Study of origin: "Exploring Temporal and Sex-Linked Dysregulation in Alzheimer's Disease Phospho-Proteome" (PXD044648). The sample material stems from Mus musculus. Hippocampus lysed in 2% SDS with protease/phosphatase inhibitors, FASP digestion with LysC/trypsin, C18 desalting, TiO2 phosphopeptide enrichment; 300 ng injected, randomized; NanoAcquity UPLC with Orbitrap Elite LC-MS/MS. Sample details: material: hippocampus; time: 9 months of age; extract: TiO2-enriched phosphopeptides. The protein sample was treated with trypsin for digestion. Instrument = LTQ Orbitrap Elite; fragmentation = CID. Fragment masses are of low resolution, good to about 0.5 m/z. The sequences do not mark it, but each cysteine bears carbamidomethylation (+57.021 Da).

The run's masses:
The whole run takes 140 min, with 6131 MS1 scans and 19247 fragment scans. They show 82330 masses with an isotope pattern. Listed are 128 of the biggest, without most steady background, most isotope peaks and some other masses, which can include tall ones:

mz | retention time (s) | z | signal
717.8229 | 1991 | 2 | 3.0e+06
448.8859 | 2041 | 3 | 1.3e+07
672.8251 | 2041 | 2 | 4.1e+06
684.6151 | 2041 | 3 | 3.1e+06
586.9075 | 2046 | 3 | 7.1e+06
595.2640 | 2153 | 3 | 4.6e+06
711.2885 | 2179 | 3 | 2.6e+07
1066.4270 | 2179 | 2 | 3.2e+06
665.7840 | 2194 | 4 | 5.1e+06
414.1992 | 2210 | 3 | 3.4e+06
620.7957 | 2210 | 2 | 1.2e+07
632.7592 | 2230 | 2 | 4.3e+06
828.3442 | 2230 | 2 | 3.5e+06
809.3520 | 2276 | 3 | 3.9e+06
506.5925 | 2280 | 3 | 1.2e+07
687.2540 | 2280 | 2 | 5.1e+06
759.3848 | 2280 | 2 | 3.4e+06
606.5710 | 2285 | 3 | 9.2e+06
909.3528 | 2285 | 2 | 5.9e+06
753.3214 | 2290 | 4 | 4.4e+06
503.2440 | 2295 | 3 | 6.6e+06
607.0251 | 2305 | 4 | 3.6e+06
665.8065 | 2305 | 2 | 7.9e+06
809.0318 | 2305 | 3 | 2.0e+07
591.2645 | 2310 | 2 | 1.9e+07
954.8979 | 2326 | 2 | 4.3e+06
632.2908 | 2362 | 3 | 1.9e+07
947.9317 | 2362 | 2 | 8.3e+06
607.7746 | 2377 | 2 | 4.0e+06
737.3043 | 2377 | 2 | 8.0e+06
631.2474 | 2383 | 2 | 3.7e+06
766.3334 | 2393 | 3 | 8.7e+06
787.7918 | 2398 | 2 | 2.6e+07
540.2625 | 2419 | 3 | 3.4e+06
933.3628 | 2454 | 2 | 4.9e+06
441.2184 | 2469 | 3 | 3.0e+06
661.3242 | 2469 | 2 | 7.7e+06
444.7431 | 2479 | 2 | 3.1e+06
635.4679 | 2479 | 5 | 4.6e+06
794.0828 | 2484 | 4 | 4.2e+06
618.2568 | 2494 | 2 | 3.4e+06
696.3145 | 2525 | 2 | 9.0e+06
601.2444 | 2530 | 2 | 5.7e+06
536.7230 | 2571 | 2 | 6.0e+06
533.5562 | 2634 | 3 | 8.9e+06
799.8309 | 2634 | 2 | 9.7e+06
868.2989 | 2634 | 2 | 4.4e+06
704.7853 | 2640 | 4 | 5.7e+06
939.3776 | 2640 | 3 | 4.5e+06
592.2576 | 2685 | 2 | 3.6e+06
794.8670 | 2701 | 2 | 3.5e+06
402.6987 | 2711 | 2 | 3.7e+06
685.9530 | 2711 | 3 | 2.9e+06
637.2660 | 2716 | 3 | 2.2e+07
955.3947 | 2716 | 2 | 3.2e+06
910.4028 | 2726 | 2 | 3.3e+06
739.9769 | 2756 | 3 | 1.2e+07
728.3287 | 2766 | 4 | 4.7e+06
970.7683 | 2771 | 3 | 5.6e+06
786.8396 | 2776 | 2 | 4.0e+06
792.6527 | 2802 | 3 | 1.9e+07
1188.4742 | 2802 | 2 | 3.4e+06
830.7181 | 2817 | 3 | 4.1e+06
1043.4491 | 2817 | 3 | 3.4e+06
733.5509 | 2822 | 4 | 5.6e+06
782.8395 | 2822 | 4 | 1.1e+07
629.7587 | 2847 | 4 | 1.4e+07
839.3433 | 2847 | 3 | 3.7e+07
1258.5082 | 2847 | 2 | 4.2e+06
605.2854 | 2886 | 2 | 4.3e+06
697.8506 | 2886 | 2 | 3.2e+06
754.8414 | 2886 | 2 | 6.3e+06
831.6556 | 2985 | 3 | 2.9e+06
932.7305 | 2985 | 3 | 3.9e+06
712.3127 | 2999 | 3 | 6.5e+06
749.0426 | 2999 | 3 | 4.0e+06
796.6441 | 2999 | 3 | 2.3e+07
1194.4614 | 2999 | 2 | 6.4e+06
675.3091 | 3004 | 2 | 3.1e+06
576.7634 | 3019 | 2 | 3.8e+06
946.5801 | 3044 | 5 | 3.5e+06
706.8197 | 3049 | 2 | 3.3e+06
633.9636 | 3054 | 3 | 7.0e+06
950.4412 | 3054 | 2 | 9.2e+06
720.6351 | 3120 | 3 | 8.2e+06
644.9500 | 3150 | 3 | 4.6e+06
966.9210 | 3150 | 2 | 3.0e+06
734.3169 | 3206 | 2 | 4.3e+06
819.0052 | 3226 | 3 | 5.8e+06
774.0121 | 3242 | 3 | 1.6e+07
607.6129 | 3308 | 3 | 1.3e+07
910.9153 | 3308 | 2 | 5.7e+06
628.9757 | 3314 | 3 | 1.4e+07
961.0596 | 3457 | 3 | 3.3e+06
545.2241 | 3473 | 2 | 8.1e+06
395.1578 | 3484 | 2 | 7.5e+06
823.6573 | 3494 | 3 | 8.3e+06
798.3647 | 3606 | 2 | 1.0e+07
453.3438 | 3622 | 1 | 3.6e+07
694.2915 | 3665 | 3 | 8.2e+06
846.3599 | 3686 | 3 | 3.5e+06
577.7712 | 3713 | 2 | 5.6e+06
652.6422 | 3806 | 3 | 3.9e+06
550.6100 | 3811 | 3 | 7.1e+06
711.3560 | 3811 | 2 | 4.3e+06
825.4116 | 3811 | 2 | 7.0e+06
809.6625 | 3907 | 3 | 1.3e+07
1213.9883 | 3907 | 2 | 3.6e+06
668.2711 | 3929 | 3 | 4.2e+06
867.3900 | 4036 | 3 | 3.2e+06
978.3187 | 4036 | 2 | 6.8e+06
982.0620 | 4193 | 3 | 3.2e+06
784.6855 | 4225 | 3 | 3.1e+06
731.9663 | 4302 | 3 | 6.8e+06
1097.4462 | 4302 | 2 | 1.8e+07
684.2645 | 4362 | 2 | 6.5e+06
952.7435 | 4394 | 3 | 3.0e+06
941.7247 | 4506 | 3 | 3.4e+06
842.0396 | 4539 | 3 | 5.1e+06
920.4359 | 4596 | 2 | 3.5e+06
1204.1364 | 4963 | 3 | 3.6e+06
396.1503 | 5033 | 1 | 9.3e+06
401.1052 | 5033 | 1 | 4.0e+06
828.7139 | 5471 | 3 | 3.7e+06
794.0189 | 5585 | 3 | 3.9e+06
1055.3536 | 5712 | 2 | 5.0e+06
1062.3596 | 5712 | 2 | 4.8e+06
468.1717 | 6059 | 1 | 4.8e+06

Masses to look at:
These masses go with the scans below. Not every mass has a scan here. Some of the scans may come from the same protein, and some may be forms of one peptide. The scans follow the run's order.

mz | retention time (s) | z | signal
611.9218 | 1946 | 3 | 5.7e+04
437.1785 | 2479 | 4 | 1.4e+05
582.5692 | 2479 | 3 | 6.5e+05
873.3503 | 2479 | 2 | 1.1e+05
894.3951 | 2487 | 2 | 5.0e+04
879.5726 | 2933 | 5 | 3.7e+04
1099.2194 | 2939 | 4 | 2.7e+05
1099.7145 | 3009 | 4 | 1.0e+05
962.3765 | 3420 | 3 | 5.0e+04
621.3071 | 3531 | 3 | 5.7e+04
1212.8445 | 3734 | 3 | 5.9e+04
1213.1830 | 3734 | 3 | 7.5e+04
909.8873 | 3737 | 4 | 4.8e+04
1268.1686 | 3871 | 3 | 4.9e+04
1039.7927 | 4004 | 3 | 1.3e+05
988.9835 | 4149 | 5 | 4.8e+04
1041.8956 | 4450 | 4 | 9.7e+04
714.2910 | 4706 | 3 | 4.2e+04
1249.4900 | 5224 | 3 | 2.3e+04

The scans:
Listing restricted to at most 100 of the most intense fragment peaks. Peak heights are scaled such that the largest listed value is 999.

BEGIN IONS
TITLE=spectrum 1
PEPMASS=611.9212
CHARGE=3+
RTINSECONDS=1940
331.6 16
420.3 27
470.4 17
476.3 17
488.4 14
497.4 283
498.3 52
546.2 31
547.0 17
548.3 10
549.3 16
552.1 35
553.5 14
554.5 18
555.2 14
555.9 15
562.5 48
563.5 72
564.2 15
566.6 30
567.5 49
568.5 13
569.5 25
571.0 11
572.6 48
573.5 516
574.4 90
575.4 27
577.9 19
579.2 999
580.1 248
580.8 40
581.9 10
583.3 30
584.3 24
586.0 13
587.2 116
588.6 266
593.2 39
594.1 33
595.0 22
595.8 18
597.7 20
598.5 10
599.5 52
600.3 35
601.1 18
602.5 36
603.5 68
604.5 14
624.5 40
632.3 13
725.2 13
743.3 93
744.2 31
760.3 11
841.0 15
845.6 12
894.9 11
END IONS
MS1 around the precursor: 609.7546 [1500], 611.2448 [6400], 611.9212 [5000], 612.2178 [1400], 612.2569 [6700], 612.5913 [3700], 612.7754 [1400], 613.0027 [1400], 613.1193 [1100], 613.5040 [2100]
Peak identities:
mz,ion
497.4,b8²⁺
563.5,y10²⁺
579.2,precursor-H3PO4³⁺
743.3,y7-H3PO4
744.2,y7-H3PO4 isotope
First choice: NS(ph)IQWKGVGPGCNT(ph)R
Match probability: 90%
Source protein: Transcription factor E2F4 (E2f4, Q8R0K9)

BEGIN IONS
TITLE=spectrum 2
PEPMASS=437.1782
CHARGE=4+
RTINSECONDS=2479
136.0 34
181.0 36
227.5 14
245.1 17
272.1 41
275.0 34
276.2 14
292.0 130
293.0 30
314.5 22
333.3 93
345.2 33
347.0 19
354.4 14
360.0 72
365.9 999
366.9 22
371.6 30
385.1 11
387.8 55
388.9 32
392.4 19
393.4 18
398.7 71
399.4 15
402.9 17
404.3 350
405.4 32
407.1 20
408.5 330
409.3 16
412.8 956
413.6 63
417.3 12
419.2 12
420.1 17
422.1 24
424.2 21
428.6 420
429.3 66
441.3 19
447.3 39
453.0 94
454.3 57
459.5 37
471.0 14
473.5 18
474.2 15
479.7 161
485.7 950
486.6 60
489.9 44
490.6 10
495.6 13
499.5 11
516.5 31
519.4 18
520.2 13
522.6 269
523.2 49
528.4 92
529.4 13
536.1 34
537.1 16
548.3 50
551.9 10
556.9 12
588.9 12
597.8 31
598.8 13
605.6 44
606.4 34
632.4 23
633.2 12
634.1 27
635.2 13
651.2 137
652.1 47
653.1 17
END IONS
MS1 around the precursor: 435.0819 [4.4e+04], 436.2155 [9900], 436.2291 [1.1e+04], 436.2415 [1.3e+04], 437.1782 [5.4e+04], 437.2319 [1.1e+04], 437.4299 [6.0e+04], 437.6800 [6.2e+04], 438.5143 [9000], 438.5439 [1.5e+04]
Peak identities:
mz,ion
272.1,y2
292.0,b2
333.3,y9-H3PO4³⁺
365.9,y9³⁺
404.3,y10³⁺
407.1,b3
412.8,precursor-H3PO4⁴⁺
453.0,y12-H3PO4³⁺
454.3,y4-H3PO4
479.7,y12-H2O³⁺
485.7,y12³⁺
522.6,y13-H2O³⁺ or y13-NH3³⁺
528.4,y13³⁺
536.1,b4
537.1,b4 isotope
548.3,y9²⁺
632.4,b11-H3PO4²⁺
651.2,b5
652.1,b5 isotope
First choice: YQDEDGPHDHS(ph)LPR
Match probability: 99%
Source protein: Disks large homolog 2 (Dlg2, Q91XM9)

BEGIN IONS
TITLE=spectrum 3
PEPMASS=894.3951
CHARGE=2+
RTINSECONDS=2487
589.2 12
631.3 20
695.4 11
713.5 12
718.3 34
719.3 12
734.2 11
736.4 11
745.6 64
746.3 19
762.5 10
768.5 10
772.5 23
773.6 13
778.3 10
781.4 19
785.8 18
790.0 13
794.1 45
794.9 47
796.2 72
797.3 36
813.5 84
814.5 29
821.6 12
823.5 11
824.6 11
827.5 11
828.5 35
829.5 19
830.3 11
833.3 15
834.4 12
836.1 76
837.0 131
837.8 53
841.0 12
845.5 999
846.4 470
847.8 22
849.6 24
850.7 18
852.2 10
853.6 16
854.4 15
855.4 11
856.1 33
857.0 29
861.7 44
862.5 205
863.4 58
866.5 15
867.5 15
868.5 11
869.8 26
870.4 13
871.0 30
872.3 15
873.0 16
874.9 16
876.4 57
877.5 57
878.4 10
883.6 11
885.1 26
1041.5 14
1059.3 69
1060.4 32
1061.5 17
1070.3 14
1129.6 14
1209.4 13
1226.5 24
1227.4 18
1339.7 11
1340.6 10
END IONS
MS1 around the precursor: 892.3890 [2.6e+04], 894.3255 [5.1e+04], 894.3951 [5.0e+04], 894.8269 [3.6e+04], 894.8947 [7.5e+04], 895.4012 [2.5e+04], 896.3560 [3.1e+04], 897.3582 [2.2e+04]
Peak identities:
mz,ion
631.3,b6-H3PO4
718.3,y6
719.3,y6 isotope
745.6,y13-H3PO4²⁺
772.5,b14-H3PO4²⁺
845.5,precursor-H3PO4²⁺
1059.3,y9
1060.4,y9 isotope
1226.5,y10
1227.4,y10 isotope
First choice: TVTM(ox)IS(ph)PEDEQKGEK
Match probability: 98%
Source protein: Uncharacterized protein KIAA0513 (Kiaa0513, Q8R0A7)

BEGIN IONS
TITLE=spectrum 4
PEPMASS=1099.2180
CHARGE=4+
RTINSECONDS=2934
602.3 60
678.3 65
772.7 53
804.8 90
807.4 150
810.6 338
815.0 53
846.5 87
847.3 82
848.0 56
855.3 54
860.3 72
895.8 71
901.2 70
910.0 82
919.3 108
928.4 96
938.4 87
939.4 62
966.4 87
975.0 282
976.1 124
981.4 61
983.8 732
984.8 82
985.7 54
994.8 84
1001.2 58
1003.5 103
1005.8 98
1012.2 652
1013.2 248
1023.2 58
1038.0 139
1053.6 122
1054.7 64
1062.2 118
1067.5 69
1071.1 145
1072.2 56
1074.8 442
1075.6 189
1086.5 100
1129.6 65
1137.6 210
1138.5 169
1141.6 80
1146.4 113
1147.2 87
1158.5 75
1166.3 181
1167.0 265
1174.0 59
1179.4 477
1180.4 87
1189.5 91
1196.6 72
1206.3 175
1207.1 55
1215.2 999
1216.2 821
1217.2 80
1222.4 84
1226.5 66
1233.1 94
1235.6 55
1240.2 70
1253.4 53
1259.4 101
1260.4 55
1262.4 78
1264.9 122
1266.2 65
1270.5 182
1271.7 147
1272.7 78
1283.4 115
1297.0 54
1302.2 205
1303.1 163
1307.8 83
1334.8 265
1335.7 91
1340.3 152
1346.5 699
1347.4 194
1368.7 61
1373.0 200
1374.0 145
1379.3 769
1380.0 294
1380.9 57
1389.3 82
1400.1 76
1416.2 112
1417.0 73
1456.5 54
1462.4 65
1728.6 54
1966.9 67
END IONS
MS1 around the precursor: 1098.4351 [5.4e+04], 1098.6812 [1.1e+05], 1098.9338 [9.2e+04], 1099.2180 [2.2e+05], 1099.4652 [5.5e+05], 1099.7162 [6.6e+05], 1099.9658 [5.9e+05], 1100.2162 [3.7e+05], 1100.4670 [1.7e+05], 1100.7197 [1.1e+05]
Peak identities:
mz,ion
602.3,b5
678.3,y7
807.4,y8
810.6,y22³⁺
855.3,b14²⁺
860.3,b7
919.3,b15²⁺
938.4,y9
983.8,b16²⁺
1012.2,y19²⁺
1038.0,b26³⁺
1053.6,y20-H3PO4²⁺
1067.5,y10
1074.8,precursor-H3PO4⁴⁺
1137.6,b19-H3PO4²⁺
1166.3,y22-H3PO4²⁺ or y21²⁺
1215.2,y22²⁺
1264.9,y33³⁺
1283.4,y12
1307.8,y34³⁺
1379.3,y36³⁺
1728.6,b29²⁺
First choice: MQVDQEEPHTEEQQQQPQT(ph)PAENKAESEEMETSQAGSK
Match probability: 95%
Source protein: Heat shock 70 kDa protein 4 (Hspa4, Q61316)

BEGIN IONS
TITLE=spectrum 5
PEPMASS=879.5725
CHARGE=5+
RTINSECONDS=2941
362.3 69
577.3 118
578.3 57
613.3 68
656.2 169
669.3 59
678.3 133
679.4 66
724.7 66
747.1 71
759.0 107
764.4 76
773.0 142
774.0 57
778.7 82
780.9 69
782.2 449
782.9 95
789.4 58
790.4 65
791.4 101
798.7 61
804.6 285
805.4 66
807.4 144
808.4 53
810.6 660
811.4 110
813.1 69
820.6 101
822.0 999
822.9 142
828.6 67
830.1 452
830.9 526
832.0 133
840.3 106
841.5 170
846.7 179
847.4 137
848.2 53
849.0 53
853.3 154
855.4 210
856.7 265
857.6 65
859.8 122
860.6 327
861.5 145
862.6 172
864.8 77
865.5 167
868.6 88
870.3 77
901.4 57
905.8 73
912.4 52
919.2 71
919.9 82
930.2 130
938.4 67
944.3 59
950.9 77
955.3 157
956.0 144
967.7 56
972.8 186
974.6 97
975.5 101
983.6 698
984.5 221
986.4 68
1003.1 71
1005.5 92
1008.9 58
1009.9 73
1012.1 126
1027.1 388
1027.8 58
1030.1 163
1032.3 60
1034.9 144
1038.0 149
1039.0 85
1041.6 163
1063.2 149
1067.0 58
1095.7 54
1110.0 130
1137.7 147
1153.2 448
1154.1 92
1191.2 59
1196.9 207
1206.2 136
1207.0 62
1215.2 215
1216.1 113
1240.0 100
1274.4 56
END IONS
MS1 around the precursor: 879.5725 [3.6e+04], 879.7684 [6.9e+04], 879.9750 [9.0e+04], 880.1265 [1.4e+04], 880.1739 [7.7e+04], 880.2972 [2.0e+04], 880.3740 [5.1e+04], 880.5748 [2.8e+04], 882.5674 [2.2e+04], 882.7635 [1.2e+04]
Same neutral mass as scan 4, at another charge and at about the same time. Shared peaks include that scan's b16²⁺, b26³⁺, y7, y8, y9, y19²⁺, y22²⁺ and y22³⁺.
Peak identities:
mz,ion
362.3,y4
577.3,y6
578.3,y6 isotope
678.3,y7
679.4,y7 isotope
789.4,y8-H2O
790.4,y8-NH3
791.4,b13²⁺
807.4,y8
808.4,y8 isotope
810.6,y22³⁺
853.3,y23³⁺
855.4,b14²⁺
938.4,y9
983.6,b16²⁺
1012.1,y19²⁺
1038.0,b26³⁺
1110.0,b28³⁺
1137.7,b19-H3PO4²⁺
1153.2,b29³⁺
1215.2,y22²⁺
First choice: MQVDQEEPHTEEQQQQPQT(ph)PAENKAESEEMETSQAGSK
Match probability: 80%
Other possibilities: MQVDQEEPHTEEQQQQPQTPAENKAES(ph)EEMETSQAGSK (10%)
Source protein: Heat shock 70 kDa protein 4 (Hspa4, Q61316)

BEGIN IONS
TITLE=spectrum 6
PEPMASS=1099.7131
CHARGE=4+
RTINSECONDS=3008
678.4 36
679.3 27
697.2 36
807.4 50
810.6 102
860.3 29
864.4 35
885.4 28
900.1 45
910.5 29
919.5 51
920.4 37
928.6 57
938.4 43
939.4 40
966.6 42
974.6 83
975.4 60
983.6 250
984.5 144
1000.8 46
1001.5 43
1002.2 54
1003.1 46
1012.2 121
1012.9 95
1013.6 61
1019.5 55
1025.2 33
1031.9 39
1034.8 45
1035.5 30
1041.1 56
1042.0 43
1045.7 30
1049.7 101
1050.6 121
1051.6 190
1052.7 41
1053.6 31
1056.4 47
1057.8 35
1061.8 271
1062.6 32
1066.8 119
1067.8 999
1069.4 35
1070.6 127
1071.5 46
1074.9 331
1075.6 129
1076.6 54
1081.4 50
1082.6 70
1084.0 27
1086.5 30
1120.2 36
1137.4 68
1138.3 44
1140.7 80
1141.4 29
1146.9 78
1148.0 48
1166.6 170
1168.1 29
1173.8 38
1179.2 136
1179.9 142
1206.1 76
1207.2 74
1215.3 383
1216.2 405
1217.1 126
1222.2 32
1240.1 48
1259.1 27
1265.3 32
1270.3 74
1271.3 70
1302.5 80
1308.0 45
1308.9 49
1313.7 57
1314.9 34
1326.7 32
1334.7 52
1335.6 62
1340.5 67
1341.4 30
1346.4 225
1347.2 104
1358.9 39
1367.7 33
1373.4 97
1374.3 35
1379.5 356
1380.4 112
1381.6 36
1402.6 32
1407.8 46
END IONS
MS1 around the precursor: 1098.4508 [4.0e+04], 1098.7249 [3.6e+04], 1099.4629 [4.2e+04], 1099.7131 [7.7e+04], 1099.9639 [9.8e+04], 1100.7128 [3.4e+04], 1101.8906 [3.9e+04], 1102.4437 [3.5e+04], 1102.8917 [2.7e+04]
Peak identities:
mz,ion
678.4,y7
807.4,y8
810.6,y22³⁺
860.3,b7
983.6,b16²⁺
1012.2,y19²⁺
1074.9,precursor-H3PO4⁴⁺
1166.6,y21²⁺
1179.2,y31³⁺
1215.3,y22²⁺
1302.5,b33³⁺
First choice: MQVDQEEPHTEEQQQQPQT(ph)PAENKAESEEMETSQAGSK picked at isotope +2
Match probability: 65%
Other possibilities: MQVDQEEPHTEEQQQQPQTPAENKAES(ph)EEMETSQAGSK picked at isotope +2 (10%)
Source protein: Heat shock 70 kDa protein 4 (Hspa4, Q61316), if the peptide is right

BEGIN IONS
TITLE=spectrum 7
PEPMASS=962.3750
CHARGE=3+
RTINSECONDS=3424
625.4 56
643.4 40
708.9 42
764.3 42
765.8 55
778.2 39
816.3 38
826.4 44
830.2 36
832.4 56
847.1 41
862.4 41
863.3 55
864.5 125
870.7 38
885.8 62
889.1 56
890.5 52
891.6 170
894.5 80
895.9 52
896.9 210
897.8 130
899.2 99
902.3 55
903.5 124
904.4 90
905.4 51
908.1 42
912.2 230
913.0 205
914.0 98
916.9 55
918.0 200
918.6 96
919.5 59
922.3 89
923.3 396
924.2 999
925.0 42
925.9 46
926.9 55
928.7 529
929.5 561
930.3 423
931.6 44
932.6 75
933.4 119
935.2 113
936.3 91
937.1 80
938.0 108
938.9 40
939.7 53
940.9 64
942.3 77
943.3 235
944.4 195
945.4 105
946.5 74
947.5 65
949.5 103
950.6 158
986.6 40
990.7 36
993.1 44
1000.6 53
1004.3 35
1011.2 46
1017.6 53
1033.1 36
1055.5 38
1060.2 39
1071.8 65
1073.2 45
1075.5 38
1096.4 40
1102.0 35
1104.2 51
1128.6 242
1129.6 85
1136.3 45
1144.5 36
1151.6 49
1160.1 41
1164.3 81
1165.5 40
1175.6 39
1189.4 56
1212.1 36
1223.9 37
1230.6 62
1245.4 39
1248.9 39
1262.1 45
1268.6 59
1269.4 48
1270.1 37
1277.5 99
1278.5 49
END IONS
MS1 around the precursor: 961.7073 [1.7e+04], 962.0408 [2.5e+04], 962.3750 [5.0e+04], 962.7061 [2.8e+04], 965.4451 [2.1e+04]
Peak identities:
mz,ion
643.4,b6
764.3,y6
918.6,b17-H3PO4²⁺
929.5,precursor-H3PO4³⁺
933.4,y8-NH3
949.5,y16²⁺
950.6,y8
1164.3,y20²⁺
1277.5,y22²⁺
First choice: SLEPESQQSS(ph)AENS(ph)PSDGESSQTWR picked at isotope +2
Match probability: 25%
Other possibilities: SLEPESQQS(ph)SAENS(ph)PSDGESSQTWR picked at isotope +2 (10%); SLEPESQQSSAENS(ph)PS(ph)DGESSQTWR picked at isotope +2 (5%)
Source protein: Protein HID1 (Hid1, Q8R1F6), if the peptide is right

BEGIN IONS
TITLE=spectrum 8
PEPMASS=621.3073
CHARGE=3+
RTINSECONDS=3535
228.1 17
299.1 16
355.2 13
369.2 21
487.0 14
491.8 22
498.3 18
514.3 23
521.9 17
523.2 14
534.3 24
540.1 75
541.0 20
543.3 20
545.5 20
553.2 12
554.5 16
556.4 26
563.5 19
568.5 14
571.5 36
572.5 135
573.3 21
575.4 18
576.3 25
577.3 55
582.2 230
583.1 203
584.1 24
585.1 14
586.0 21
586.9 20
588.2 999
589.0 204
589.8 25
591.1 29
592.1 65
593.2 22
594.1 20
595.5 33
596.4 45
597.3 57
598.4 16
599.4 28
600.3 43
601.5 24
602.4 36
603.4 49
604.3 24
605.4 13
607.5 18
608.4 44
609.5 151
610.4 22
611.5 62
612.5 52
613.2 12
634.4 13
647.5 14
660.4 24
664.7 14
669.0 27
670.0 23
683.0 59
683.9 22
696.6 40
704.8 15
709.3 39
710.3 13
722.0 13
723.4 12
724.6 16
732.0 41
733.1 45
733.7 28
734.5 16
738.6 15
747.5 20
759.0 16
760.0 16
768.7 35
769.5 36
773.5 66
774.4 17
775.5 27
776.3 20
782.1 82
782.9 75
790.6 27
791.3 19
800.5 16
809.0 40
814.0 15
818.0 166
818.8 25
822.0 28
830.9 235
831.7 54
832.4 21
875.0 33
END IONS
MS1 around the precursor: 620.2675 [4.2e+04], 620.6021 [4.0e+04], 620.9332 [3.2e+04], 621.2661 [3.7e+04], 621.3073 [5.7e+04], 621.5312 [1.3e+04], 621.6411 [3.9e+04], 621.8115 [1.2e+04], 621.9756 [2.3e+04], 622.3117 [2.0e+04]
Peak identities:
mz,ion
369.2,y3
577.3,b11-H3PO4²⁺
588.2,precursor-H3PO4³⁺
611.5,y5
818.0,y14²⁺
First choice: LNATAS(ph)LEQDKIEPPR
Match probability: 95%
Source protein: Wolframin (Wfs1, P56695)

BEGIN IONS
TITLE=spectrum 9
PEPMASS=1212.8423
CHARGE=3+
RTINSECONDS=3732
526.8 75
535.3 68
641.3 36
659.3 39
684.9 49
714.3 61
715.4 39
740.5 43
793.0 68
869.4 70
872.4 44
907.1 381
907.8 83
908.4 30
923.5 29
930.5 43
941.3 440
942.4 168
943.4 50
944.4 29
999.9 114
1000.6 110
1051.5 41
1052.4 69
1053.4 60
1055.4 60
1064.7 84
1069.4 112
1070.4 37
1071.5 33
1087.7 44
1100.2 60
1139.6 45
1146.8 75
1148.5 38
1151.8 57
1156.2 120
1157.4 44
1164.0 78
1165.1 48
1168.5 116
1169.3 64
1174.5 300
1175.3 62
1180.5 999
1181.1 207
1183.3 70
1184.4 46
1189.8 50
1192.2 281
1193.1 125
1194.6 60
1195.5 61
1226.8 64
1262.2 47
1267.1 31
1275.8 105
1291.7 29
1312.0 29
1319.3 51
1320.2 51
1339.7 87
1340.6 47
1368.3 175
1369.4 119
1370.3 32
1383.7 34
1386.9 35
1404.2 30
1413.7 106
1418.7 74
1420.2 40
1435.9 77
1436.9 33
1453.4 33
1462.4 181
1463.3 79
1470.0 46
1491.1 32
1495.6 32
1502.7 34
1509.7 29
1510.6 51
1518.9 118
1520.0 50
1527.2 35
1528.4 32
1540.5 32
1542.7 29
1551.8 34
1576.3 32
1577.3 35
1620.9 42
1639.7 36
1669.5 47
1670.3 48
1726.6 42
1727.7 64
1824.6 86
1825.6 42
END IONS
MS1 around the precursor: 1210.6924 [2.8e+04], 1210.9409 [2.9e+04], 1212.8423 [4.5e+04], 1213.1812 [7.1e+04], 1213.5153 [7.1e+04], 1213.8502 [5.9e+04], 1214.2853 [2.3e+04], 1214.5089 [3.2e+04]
Peak identities:
mz,ion
714.3,b7
907.1,y17²⁺
941.3,y9
942.4,y9 isotope
999.9,y19²⁺
1052.4,y10-NH3
1064.7,y20²⁺
1069.4,y10
1168.5,y11
1180.5,precursor-H3PO4³⁺
1192.2,y23²⁺
1275.8,y24²⁺ or b26-H2O²⁺
1339.7,y26²⁺
1368.3,y27²⁺
1418.7,y28²⁺
1462.4,y29²⁺
1502.7,b31-H3PO4²⁺
1518.9,y30²⁺
1527.2,y31-H3PO4²⁺
1540.5,b17-H3PO4
1576.3,y31²⁺
1824.6,b19
1825.6,b19 isotope
First choice: GQNGEDLSTGGAS(ph)PSAEGEPMSESLVQPGHDSEATK
Match probability: 75%
Other possibilities: GQNGEDLSTGGASPS(ph)AEGEPMSESLVQPGHDSEATK (15%)
Source protein: Protein HEXIM1 (Hexim1, Q8R409)

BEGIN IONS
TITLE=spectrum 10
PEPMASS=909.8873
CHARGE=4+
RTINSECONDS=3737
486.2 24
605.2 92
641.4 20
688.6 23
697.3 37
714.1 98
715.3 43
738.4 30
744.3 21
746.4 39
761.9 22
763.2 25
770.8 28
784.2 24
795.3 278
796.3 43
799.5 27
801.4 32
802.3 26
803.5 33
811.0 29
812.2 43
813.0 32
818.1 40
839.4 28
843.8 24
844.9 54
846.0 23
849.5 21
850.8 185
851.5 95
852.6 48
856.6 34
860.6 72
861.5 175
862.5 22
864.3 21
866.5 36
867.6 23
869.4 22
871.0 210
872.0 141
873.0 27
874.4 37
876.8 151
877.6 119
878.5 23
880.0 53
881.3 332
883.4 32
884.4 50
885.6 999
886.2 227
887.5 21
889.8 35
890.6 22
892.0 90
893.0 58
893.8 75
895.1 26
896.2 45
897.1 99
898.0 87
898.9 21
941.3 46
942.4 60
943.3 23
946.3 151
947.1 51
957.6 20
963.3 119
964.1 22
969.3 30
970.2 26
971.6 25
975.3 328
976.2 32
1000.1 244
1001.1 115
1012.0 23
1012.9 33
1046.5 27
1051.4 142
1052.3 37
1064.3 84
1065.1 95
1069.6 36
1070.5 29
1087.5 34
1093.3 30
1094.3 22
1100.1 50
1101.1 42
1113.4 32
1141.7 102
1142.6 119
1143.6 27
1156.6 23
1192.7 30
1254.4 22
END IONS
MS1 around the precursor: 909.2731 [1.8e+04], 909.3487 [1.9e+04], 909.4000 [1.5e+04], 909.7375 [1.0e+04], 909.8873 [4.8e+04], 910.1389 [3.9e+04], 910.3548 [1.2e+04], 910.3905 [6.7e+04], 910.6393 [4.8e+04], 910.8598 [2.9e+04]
Peak identities:
mz,ion
486.2,b5
714.1,b7
715.3,b7 isotope
795.3,y23³⁺
801.4,b8
850.8,y24³⁺
885.6,precursor-H3PO4⁴⁺
946.3,y28³⁺
975.3,y29³⁺
1000.1,y19²⁺
1051.4,y31³⁺ or y10-H2O
1064.3,y20²⁺
1087.5,b12
1156.6,b13-H3PO4
1254.4,b13
First choice: GQNGEDLSTGGAS(ph)PSAEGEPMSESLVQPGHDSEATK
Match probability: 85%
Source protein: Protein HEXIM1 (Hexim1, Q8R409)

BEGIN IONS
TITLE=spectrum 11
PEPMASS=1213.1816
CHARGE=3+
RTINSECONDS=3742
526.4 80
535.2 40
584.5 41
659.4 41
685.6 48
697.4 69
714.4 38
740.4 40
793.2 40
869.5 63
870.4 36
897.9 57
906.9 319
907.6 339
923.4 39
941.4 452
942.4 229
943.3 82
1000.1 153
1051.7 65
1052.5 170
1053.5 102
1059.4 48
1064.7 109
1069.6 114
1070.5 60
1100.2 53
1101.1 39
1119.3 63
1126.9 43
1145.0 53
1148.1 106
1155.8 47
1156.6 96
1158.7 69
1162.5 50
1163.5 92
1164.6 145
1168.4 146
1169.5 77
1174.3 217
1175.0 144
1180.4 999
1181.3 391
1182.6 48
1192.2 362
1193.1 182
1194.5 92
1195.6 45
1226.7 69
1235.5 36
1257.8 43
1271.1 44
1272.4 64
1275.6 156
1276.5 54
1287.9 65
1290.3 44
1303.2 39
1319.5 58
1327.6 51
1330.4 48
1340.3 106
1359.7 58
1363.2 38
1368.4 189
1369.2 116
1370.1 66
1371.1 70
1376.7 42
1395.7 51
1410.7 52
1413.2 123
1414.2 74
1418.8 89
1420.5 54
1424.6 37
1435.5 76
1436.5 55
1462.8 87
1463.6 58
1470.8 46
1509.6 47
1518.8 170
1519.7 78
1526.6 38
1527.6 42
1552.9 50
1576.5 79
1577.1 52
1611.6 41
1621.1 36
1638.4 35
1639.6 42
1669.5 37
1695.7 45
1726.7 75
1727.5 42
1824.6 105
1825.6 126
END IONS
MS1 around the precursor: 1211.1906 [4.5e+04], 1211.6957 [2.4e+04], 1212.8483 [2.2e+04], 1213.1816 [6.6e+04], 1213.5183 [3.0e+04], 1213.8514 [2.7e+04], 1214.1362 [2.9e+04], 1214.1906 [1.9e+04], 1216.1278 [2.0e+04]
Peak identities:
mz,ion
714.4,b7
906.9,y17²⁺
923.4,y9-H2O
941.4,y9
942.4,y9 isotope
1000.1,y19²⁺
1052.5,y10-NH3
1053.5,y10-NH3 isotope
1064.7,y20²⁺
1069.6,y10
1156.6,b13-H3PO4
1168.4,y11
1169.5,y11 isotope
1180.4,precursor-H3PO4³⁺
1192.2,y23²⁺
1275.6,y24²⁺ or b26-H2O²⁺
1368.4,y27²⁺ or y13
1376.7,b29-H3PO4²⁺
1413.2,y29-H3PO4²⁺
1418.8,y28²⁺
1518.8,y30²⁺
1638.4,b17
1639.6,b17 isotope
1824.6,b19
1825.6,b19 isotope
First choice: GQNGEDLSTGGAS(ph)PSAEGEPMSESLVQPGHDSEATK picked at isotope +1
Match probability: 85%
Source protein: Protein HEXIM1 (Hexim1, Q8R409)

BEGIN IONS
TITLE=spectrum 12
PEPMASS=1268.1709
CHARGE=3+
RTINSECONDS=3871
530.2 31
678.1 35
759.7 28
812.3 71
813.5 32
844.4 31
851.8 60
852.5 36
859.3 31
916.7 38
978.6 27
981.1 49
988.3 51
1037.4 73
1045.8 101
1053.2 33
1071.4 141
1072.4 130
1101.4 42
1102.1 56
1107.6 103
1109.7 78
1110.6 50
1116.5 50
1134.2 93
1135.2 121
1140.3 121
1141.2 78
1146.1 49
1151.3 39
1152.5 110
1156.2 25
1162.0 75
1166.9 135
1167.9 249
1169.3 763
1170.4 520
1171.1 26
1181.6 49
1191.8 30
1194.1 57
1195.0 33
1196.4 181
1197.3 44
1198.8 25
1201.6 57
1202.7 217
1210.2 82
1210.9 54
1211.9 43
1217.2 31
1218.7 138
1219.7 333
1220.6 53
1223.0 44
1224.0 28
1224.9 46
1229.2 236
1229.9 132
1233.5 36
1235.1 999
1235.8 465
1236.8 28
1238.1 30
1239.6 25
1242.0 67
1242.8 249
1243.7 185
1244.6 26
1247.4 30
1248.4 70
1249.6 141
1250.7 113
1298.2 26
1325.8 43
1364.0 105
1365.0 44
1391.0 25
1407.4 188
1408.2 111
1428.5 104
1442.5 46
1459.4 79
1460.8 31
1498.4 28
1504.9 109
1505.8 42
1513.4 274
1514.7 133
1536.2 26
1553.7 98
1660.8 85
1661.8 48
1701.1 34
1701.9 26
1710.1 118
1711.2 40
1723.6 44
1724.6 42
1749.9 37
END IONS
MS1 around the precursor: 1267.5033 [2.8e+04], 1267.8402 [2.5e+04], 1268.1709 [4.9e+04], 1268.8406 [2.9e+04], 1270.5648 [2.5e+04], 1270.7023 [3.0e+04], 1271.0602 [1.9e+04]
Peak identities:
mz,ion
530.2,y5
859.3,y8
916.7,y17²⁺
981.1,y18²⁺
1045.8,y19²⁺
1116.5,y10
1140.3,y32³⁺
1194.1,y22²⁺
1223.0,b23-H3PO4²⁺
1229.9,y34³⁺
1235.1,precursor-H3PO4³⁺
1242.8,y23²⁺
1364.0,y26²⁺
1407.4,y27²⁺ or b26²⁺
1513.4,y29²⁺
1536.2,b28²⁺
1660.8,y32-H3PO4²⁺
1710.1,y32²⁺
First choice: NST(ph)PS(ph)EPDSGQGPPAEEEEGEEEAAKEEAEAQGVR picked at isotope +2
Match probability: 35%
Other possibilities: NS(ph)T(ph)PSEPDSGQGPPAEEEEGEEEAAKEEAEAQGVR picked at isotope +2 (30%); NS(ph)TPS(ph)EPDSGQGPPAEEEEGEEEAAKEEAEAQGVR picked at isotope +2 (20%); NSTPS(ph)EPDS(ph)GQGPPAEEEEGEEEAAKEEAEAQGVR picked at isotope +2 (5%)
Source protein: Hepatoma-derived growth factor (Hdgf, P51859)

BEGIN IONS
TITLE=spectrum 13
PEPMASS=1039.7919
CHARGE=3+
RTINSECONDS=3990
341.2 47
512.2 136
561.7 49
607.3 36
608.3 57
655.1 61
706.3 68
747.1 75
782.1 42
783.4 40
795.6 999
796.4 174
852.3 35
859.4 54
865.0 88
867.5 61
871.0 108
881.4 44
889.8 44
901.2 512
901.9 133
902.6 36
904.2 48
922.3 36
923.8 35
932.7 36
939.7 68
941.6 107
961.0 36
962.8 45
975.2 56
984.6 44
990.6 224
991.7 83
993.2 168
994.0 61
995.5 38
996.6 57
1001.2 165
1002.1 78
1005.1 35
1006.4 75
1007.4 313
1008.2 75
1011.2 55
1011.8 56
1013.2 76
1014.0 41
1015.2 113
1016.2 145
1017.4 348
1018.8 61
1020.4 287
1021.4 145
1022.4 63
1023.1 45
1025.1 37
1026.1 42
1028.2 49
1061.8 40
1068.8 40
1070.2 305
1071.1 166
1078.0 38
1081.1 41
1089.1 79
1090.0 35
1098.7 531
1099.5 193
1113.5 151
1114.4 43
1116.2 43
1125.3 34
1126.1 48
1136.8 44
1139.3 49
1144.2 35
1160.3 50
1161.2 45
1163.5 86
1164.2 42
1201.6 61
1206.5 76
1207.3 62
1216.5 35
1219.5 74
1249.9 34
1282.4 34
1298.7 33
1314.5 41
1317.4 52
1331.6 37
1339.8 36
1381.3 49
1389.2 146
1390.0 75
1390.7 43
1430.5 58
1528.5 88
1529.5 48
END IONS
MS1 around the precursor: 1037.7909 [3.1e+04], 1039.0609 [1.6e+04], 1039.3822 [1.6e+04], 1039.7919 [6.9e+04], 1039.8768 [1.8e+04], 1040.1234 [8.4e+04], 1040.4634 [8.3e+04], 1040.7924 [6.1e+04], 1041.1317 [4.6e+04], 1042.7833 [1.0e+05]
Peak identities:
mz,ion
341.2,y3
512.2,y9²⁺
608.3,b6-H3PO4
706.3,b6
795.6,y14²⁺
867.5,y8
871.0,y25³⁺
881.4,b9-H3PO4
901.2,y16²⁺
922.3,b8
993.2,y18²⁺
1007.4,precursor-H3PO4³⁺
1070.2,y20²⁺
1098.7,y21²⁺
1163.5,y22²⁺
1206.5,y23²⁺
1219.5,b13-H3PO4
1317.4,b13
1389.2,b26²⁺
1430.5,b15-H3PO4
1528.5,b15
1529.5,b15 isotope
First choice: (pyro)-QNS(ph)DPTSEGPGPSPNPPSWVRPDNEAPPK
Match probability: 80%
Other possibilities: (pyro)-QNSDPT(ph)SEGPGPSPNPPSWVRPDNEAPPK (15%)
Source protein: Misshapen-like kinase 1 (Mink1, Q9JM52)

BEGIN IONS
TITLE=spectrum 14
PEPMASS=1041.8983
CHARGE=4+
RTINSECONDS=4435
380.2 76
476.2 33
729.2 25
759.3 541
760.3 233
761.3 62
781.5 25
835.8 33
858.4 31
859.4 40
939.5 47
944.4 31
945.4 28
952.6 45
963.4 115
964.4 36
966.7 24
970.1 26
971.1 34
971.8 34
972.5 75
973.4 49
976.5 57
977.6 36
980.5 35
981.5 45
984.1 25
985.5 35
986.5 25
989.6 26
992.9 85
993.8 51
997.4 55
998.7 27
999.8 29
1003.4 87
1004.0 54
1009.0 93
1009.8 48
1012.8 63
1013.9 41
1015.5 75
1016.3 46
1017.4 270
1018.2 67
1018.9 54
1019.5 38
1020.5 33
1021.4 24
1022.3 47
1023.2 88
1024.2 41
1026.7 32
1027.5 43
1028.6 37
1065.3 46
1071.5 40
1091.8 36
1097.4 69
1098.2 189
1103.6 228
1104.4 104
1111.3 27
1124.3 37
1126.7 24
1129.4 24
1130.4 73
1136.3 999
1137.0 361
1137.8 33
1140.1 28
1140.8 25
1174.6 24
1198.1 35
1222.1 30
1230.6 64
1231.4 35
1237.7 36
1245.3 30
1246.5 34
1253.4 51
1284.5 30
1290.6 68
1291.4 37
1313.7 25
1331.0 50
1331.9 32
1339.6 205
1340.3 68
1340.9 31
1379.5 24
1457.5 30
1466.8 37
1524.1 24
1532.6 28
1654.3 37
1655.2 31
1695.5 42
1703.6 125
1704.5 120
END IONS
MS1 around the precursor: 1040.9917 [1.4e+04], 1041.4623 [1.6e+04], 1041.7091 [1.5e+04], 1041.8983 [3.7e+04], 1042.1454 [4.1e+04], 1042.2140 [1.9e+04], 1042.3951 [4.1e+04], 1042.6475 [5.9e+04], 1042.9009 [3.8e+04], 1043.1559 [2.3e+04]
Peak identities:
mz,ion
476.2,y4
759.3,y7
760.3,y7 isotope
858.4,y8
944.4,b7
972.5,y9
973.4,y9 isotope
1017.4,precursor-H3PO4⁴⁺
1098.2,y21-H2O²⁺
1103.6,y10
1104.4,y10 isotope
1111.3,b8
1222.1,y23²⁺
1246.5,b20²⁺
1290.6,b22-H3PO4²⁺
1339.6,b22²⁺
1703.6,b29²⁺ or b30-H3PO4²⁺
First choice: EETEYEYS(ph)GS(ph)EEEDDSHGEEGEPSSIMNVPGESTLR
Match probability: 25%
Other possibilities: EETEYEYS(ph)GSEEEDDS(ph)HGEEGEPSSIMNVPGESTLR (10%); EETEY(ph)EYSGS(ph)EEEDDSHGEEGEPSSIMNVPGESTLR (5%); EETEYEYSGS(ph)EEEDDS(ph)HGEEGEPSSIMNVPGESTLR (5%)
Source protein: Misshapen-like kinase 1 (Mink1, Q9JM52), if the peptide is right

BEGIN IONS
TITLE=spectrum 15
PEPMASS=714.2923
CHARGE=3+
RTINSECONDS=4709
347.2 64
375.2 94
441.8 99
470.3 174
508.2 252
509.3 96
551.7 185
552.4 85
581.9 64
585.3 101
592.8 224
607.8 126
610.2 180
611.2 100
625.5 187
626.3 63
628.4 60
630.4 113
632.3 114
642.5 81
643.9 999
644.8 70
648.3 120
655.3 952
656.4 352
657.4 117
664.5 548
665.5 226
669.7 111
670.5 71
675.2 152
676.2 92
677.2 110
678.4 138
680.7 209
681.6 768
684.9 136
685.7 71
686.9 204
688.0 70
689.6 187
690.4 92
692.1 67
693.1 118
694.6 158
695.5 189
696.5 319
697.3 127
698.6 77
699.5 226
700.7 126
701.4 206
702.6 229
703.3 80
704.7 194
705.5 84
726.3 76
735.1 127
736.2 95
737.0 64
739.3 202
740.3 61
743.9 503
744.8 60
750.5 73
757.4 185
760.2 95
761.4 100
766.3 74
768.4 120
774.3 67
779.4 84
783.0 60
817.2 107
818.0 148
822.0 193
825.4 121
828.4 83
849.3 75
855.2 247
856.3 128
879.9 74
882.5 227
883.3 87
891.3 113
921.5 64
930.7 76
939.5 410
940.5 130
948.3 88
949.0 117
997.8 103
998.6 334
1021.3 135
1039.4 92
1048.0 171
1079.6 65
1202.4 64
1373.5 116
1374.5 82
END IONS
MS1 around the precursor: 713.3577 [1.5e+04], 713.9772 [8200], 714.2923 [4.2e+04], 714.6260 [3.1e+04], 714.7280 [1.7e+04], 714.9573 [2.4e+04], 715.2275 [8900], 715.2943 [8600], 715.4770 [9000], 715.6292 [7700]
Peak identities:
mz,ion
375.2,y3-H2O
441.8,y8²⁺
470.3,y9²⁺
508.2,y4
509.3,y4 isotope
592.8,b11-H2O²⁺
630.4,b12²⁺
643.9,y12²⁺
655.3,y5
656.4,y5 isotope
678.4,b14-H2O²⁺
681.6,precursor-H3PO4³⁺
726.3,b7
743.9,b15²⁺
757.4,b8-H3PO4
768.4,y6 or b16-H3PO4²⁺
825.4,y7
855.2,b8
856.3,b8 isotope
879.9,y16²⁺
882.5,y8
883.3,y8 isotope
921.5,y9-H2O
939.5,y9
940.5,y9 isotope
948.3,b18²⁺
949.0,b19-H3PO4²⁺
997.8,b19²⁺ or y18-H2O²⁺
1021.3,b10-H2O
1039.4,b10
1202.4,b11
1373.5,b14
1374.5,b14 isotope
First choice: GASS(ph)PDMEPSYGGGLFDM(ox)VK
Match probability: 80%
Other possibilities: GAS(ph)SPDMEPSYGGGLFDM(ox)VK (20%)
Source protein: Auxilin (Dnajc6, Q80TZ3)

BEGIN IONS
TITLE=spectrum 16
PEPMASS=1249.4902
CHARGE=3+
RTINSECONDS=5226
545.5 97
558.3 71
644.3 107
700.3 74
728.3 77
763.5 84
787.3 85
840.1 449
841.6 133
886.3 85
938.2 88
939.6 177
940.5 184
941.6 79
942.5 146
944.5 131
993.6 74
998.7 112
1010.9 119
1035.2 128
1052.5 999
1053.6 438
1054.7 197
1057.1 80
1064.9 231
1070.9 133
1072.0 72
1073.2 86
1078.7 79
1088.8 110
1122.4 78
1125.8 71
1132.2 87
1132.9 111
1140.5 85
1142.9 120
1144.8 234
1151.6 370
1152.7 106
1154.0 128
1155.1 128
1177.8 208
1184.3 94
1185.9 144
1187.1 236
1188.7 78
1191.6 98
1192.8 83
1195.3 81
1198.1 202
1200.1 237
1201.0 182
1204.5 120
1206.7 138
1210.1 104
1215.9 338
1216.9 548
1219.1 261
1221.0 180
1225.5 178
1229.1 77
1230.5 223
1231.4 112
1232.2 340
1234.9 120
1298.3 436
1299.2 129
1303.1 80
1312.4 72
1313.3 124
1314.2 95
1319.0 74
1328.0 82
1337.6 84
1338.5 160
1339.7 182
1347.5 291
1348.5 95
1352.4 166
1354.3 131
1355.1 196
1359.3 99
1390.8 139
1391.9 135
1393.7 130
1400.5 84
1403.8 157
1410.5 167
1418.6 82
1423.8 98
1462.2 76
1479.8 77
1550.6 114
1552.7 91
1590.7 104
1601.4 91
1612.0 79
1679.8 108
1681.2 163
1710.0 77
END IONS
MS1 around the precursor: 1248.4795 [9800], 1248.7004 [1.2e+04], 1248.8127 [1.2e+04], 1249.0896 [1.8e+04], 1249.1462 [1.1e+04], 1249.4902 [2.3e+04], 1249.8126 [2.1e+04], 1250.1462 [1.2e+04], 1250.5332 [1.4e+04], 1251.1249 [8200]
Peak identities:
mz,ion
644.3,y6
787.3,b7
840.1,y8
1052.5,y10
1053.6,y10 isotope
1073.2,b10
1122.4,y20-H2O²⁺
1151.6,y11
1152.7,y11 isotope
1216.9,precursor-H3PO4³⁺
1230.5,y22-H3PO4²⁺
1298.3,b22²⁺ or b23-H3PO4²⁺
1337.6,y12
1338.5,b23-H2O²⁺ or b12-NH3
1347.5,b23²⁺
1479.8,y26²⁺
1681.2,y29²⁺
First choice: TDPACLETGQDS(ph)EDDS(ph)GEPEDWVPDPVDADPVK picked at isotope +1
Match probability: 70%
Other possibilities: TDPACLET(ph)GQDS(ph)EDDSGEPEDWVPDPVDADPVK picked at isotope +1 (10%); TDPACLET(ph)GQDSEDDS(ph)GEPEDWVPDPVDADPVK picked at isotope +1 (5%)
Source protein: Anaphase-promoting complex subunit 2 (Anapc2, Q8BZQ7)

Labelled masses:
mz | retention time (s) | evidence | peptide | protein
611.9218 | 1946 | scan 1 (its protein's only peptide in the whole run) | NS(ph)IQWKGVGPGCNT(ph)R | E2f4 (rests on one peptide)
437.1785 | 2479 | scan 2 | YQDEDGPHDHS(ph)LPR | Dlg2
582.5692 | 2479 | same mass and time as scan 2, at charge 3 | YQDEDGPHDHS(ph)LPR | Dlg2
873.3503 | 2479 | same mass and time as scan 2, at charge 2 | YQDEDGPHDHS(ph)LPR | Dlg2
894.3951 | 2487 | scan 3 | TVTM(ox)IS(ph)PEDEQKGEK | Kiaa0513
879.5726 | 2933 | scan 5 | MQVDQEEPHTEEQQQQPQT(ph)PAENKAESEEMETSQAGSK (site uncertain) | Hspa4
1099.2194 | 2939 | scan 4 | MQVDQEEPHTEEQQQQPQT(ph)PAENKAESEEMETSQAGSK | Hspa4
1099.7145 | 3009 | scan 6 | MQVDQEEPHTEEQQQQPQT(ph)PAENKAESEEMETSQAGSK picked at isotope +2 (uncertain) | Hspa4, if the peptide is right
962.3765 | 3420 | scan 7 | SLEPESQQSS(ph)AENS(ph)PSDGESSQTWR picked at isotope +2 (only a guess) | Hid1, if the peptide is right
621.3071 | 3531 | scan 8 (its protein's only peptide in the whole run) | LNATAS(ph)LEQDKIEPPR | Wfs1 (rests on one peptide)
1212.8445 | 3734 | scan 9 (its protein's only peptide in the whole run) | GQNGEDLSTGGAS(ph)PSAEGEPMSESLVQPGHDSEATK (site uncertain) | Hexim1 (rests on one peptide)
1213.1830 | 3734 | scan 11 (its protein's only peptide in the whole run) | GQNGEDLSTGGAS(ph)PSAEGEPMSESLVQPGHDSEATK picked at isotope +1 | Hexim1 (rests on one peptide)
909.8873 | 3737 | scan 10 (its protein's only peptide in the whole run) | GQNGEDLSTGGAS(ph)PSAEGEPMSESLVQPGHDSEATK | Hexim1 (rests on one peptide)
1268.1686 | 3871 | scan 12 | NST(ph)PS(ph)EPDSGQGPPAEEEEGEEEAAKEEAEAQGVR picked at isotope +2 (site uncertain) | Hdgf
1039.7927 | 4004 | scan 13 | (pyro)-QNS(ph)DPTSEGPGPSPNPPSWVRPDNEAPPK (site uncertain) | Mink1
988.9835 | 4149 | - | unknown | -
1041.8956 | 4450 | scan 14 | EETEYEYS(ph)GS(ph)EEEDDSHGEEGEPSSIMNVPGESTLR (only a guess) | Mink1, if the peptide is right
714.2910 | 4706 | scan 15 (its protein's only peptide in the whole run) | GASS(ph)PDMEPSYGGGLFDM(ox)VK (site uncertain) | Dnajc6 (rests on one peptide)
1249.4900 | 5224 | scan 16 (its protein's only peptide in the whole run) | TDPACLETGQDS(ph)EDDS(ph)GEPEDWVPDPVDADPVK picked at isotope +1 (site uncertain) | Anapc2 (rests on one peptide)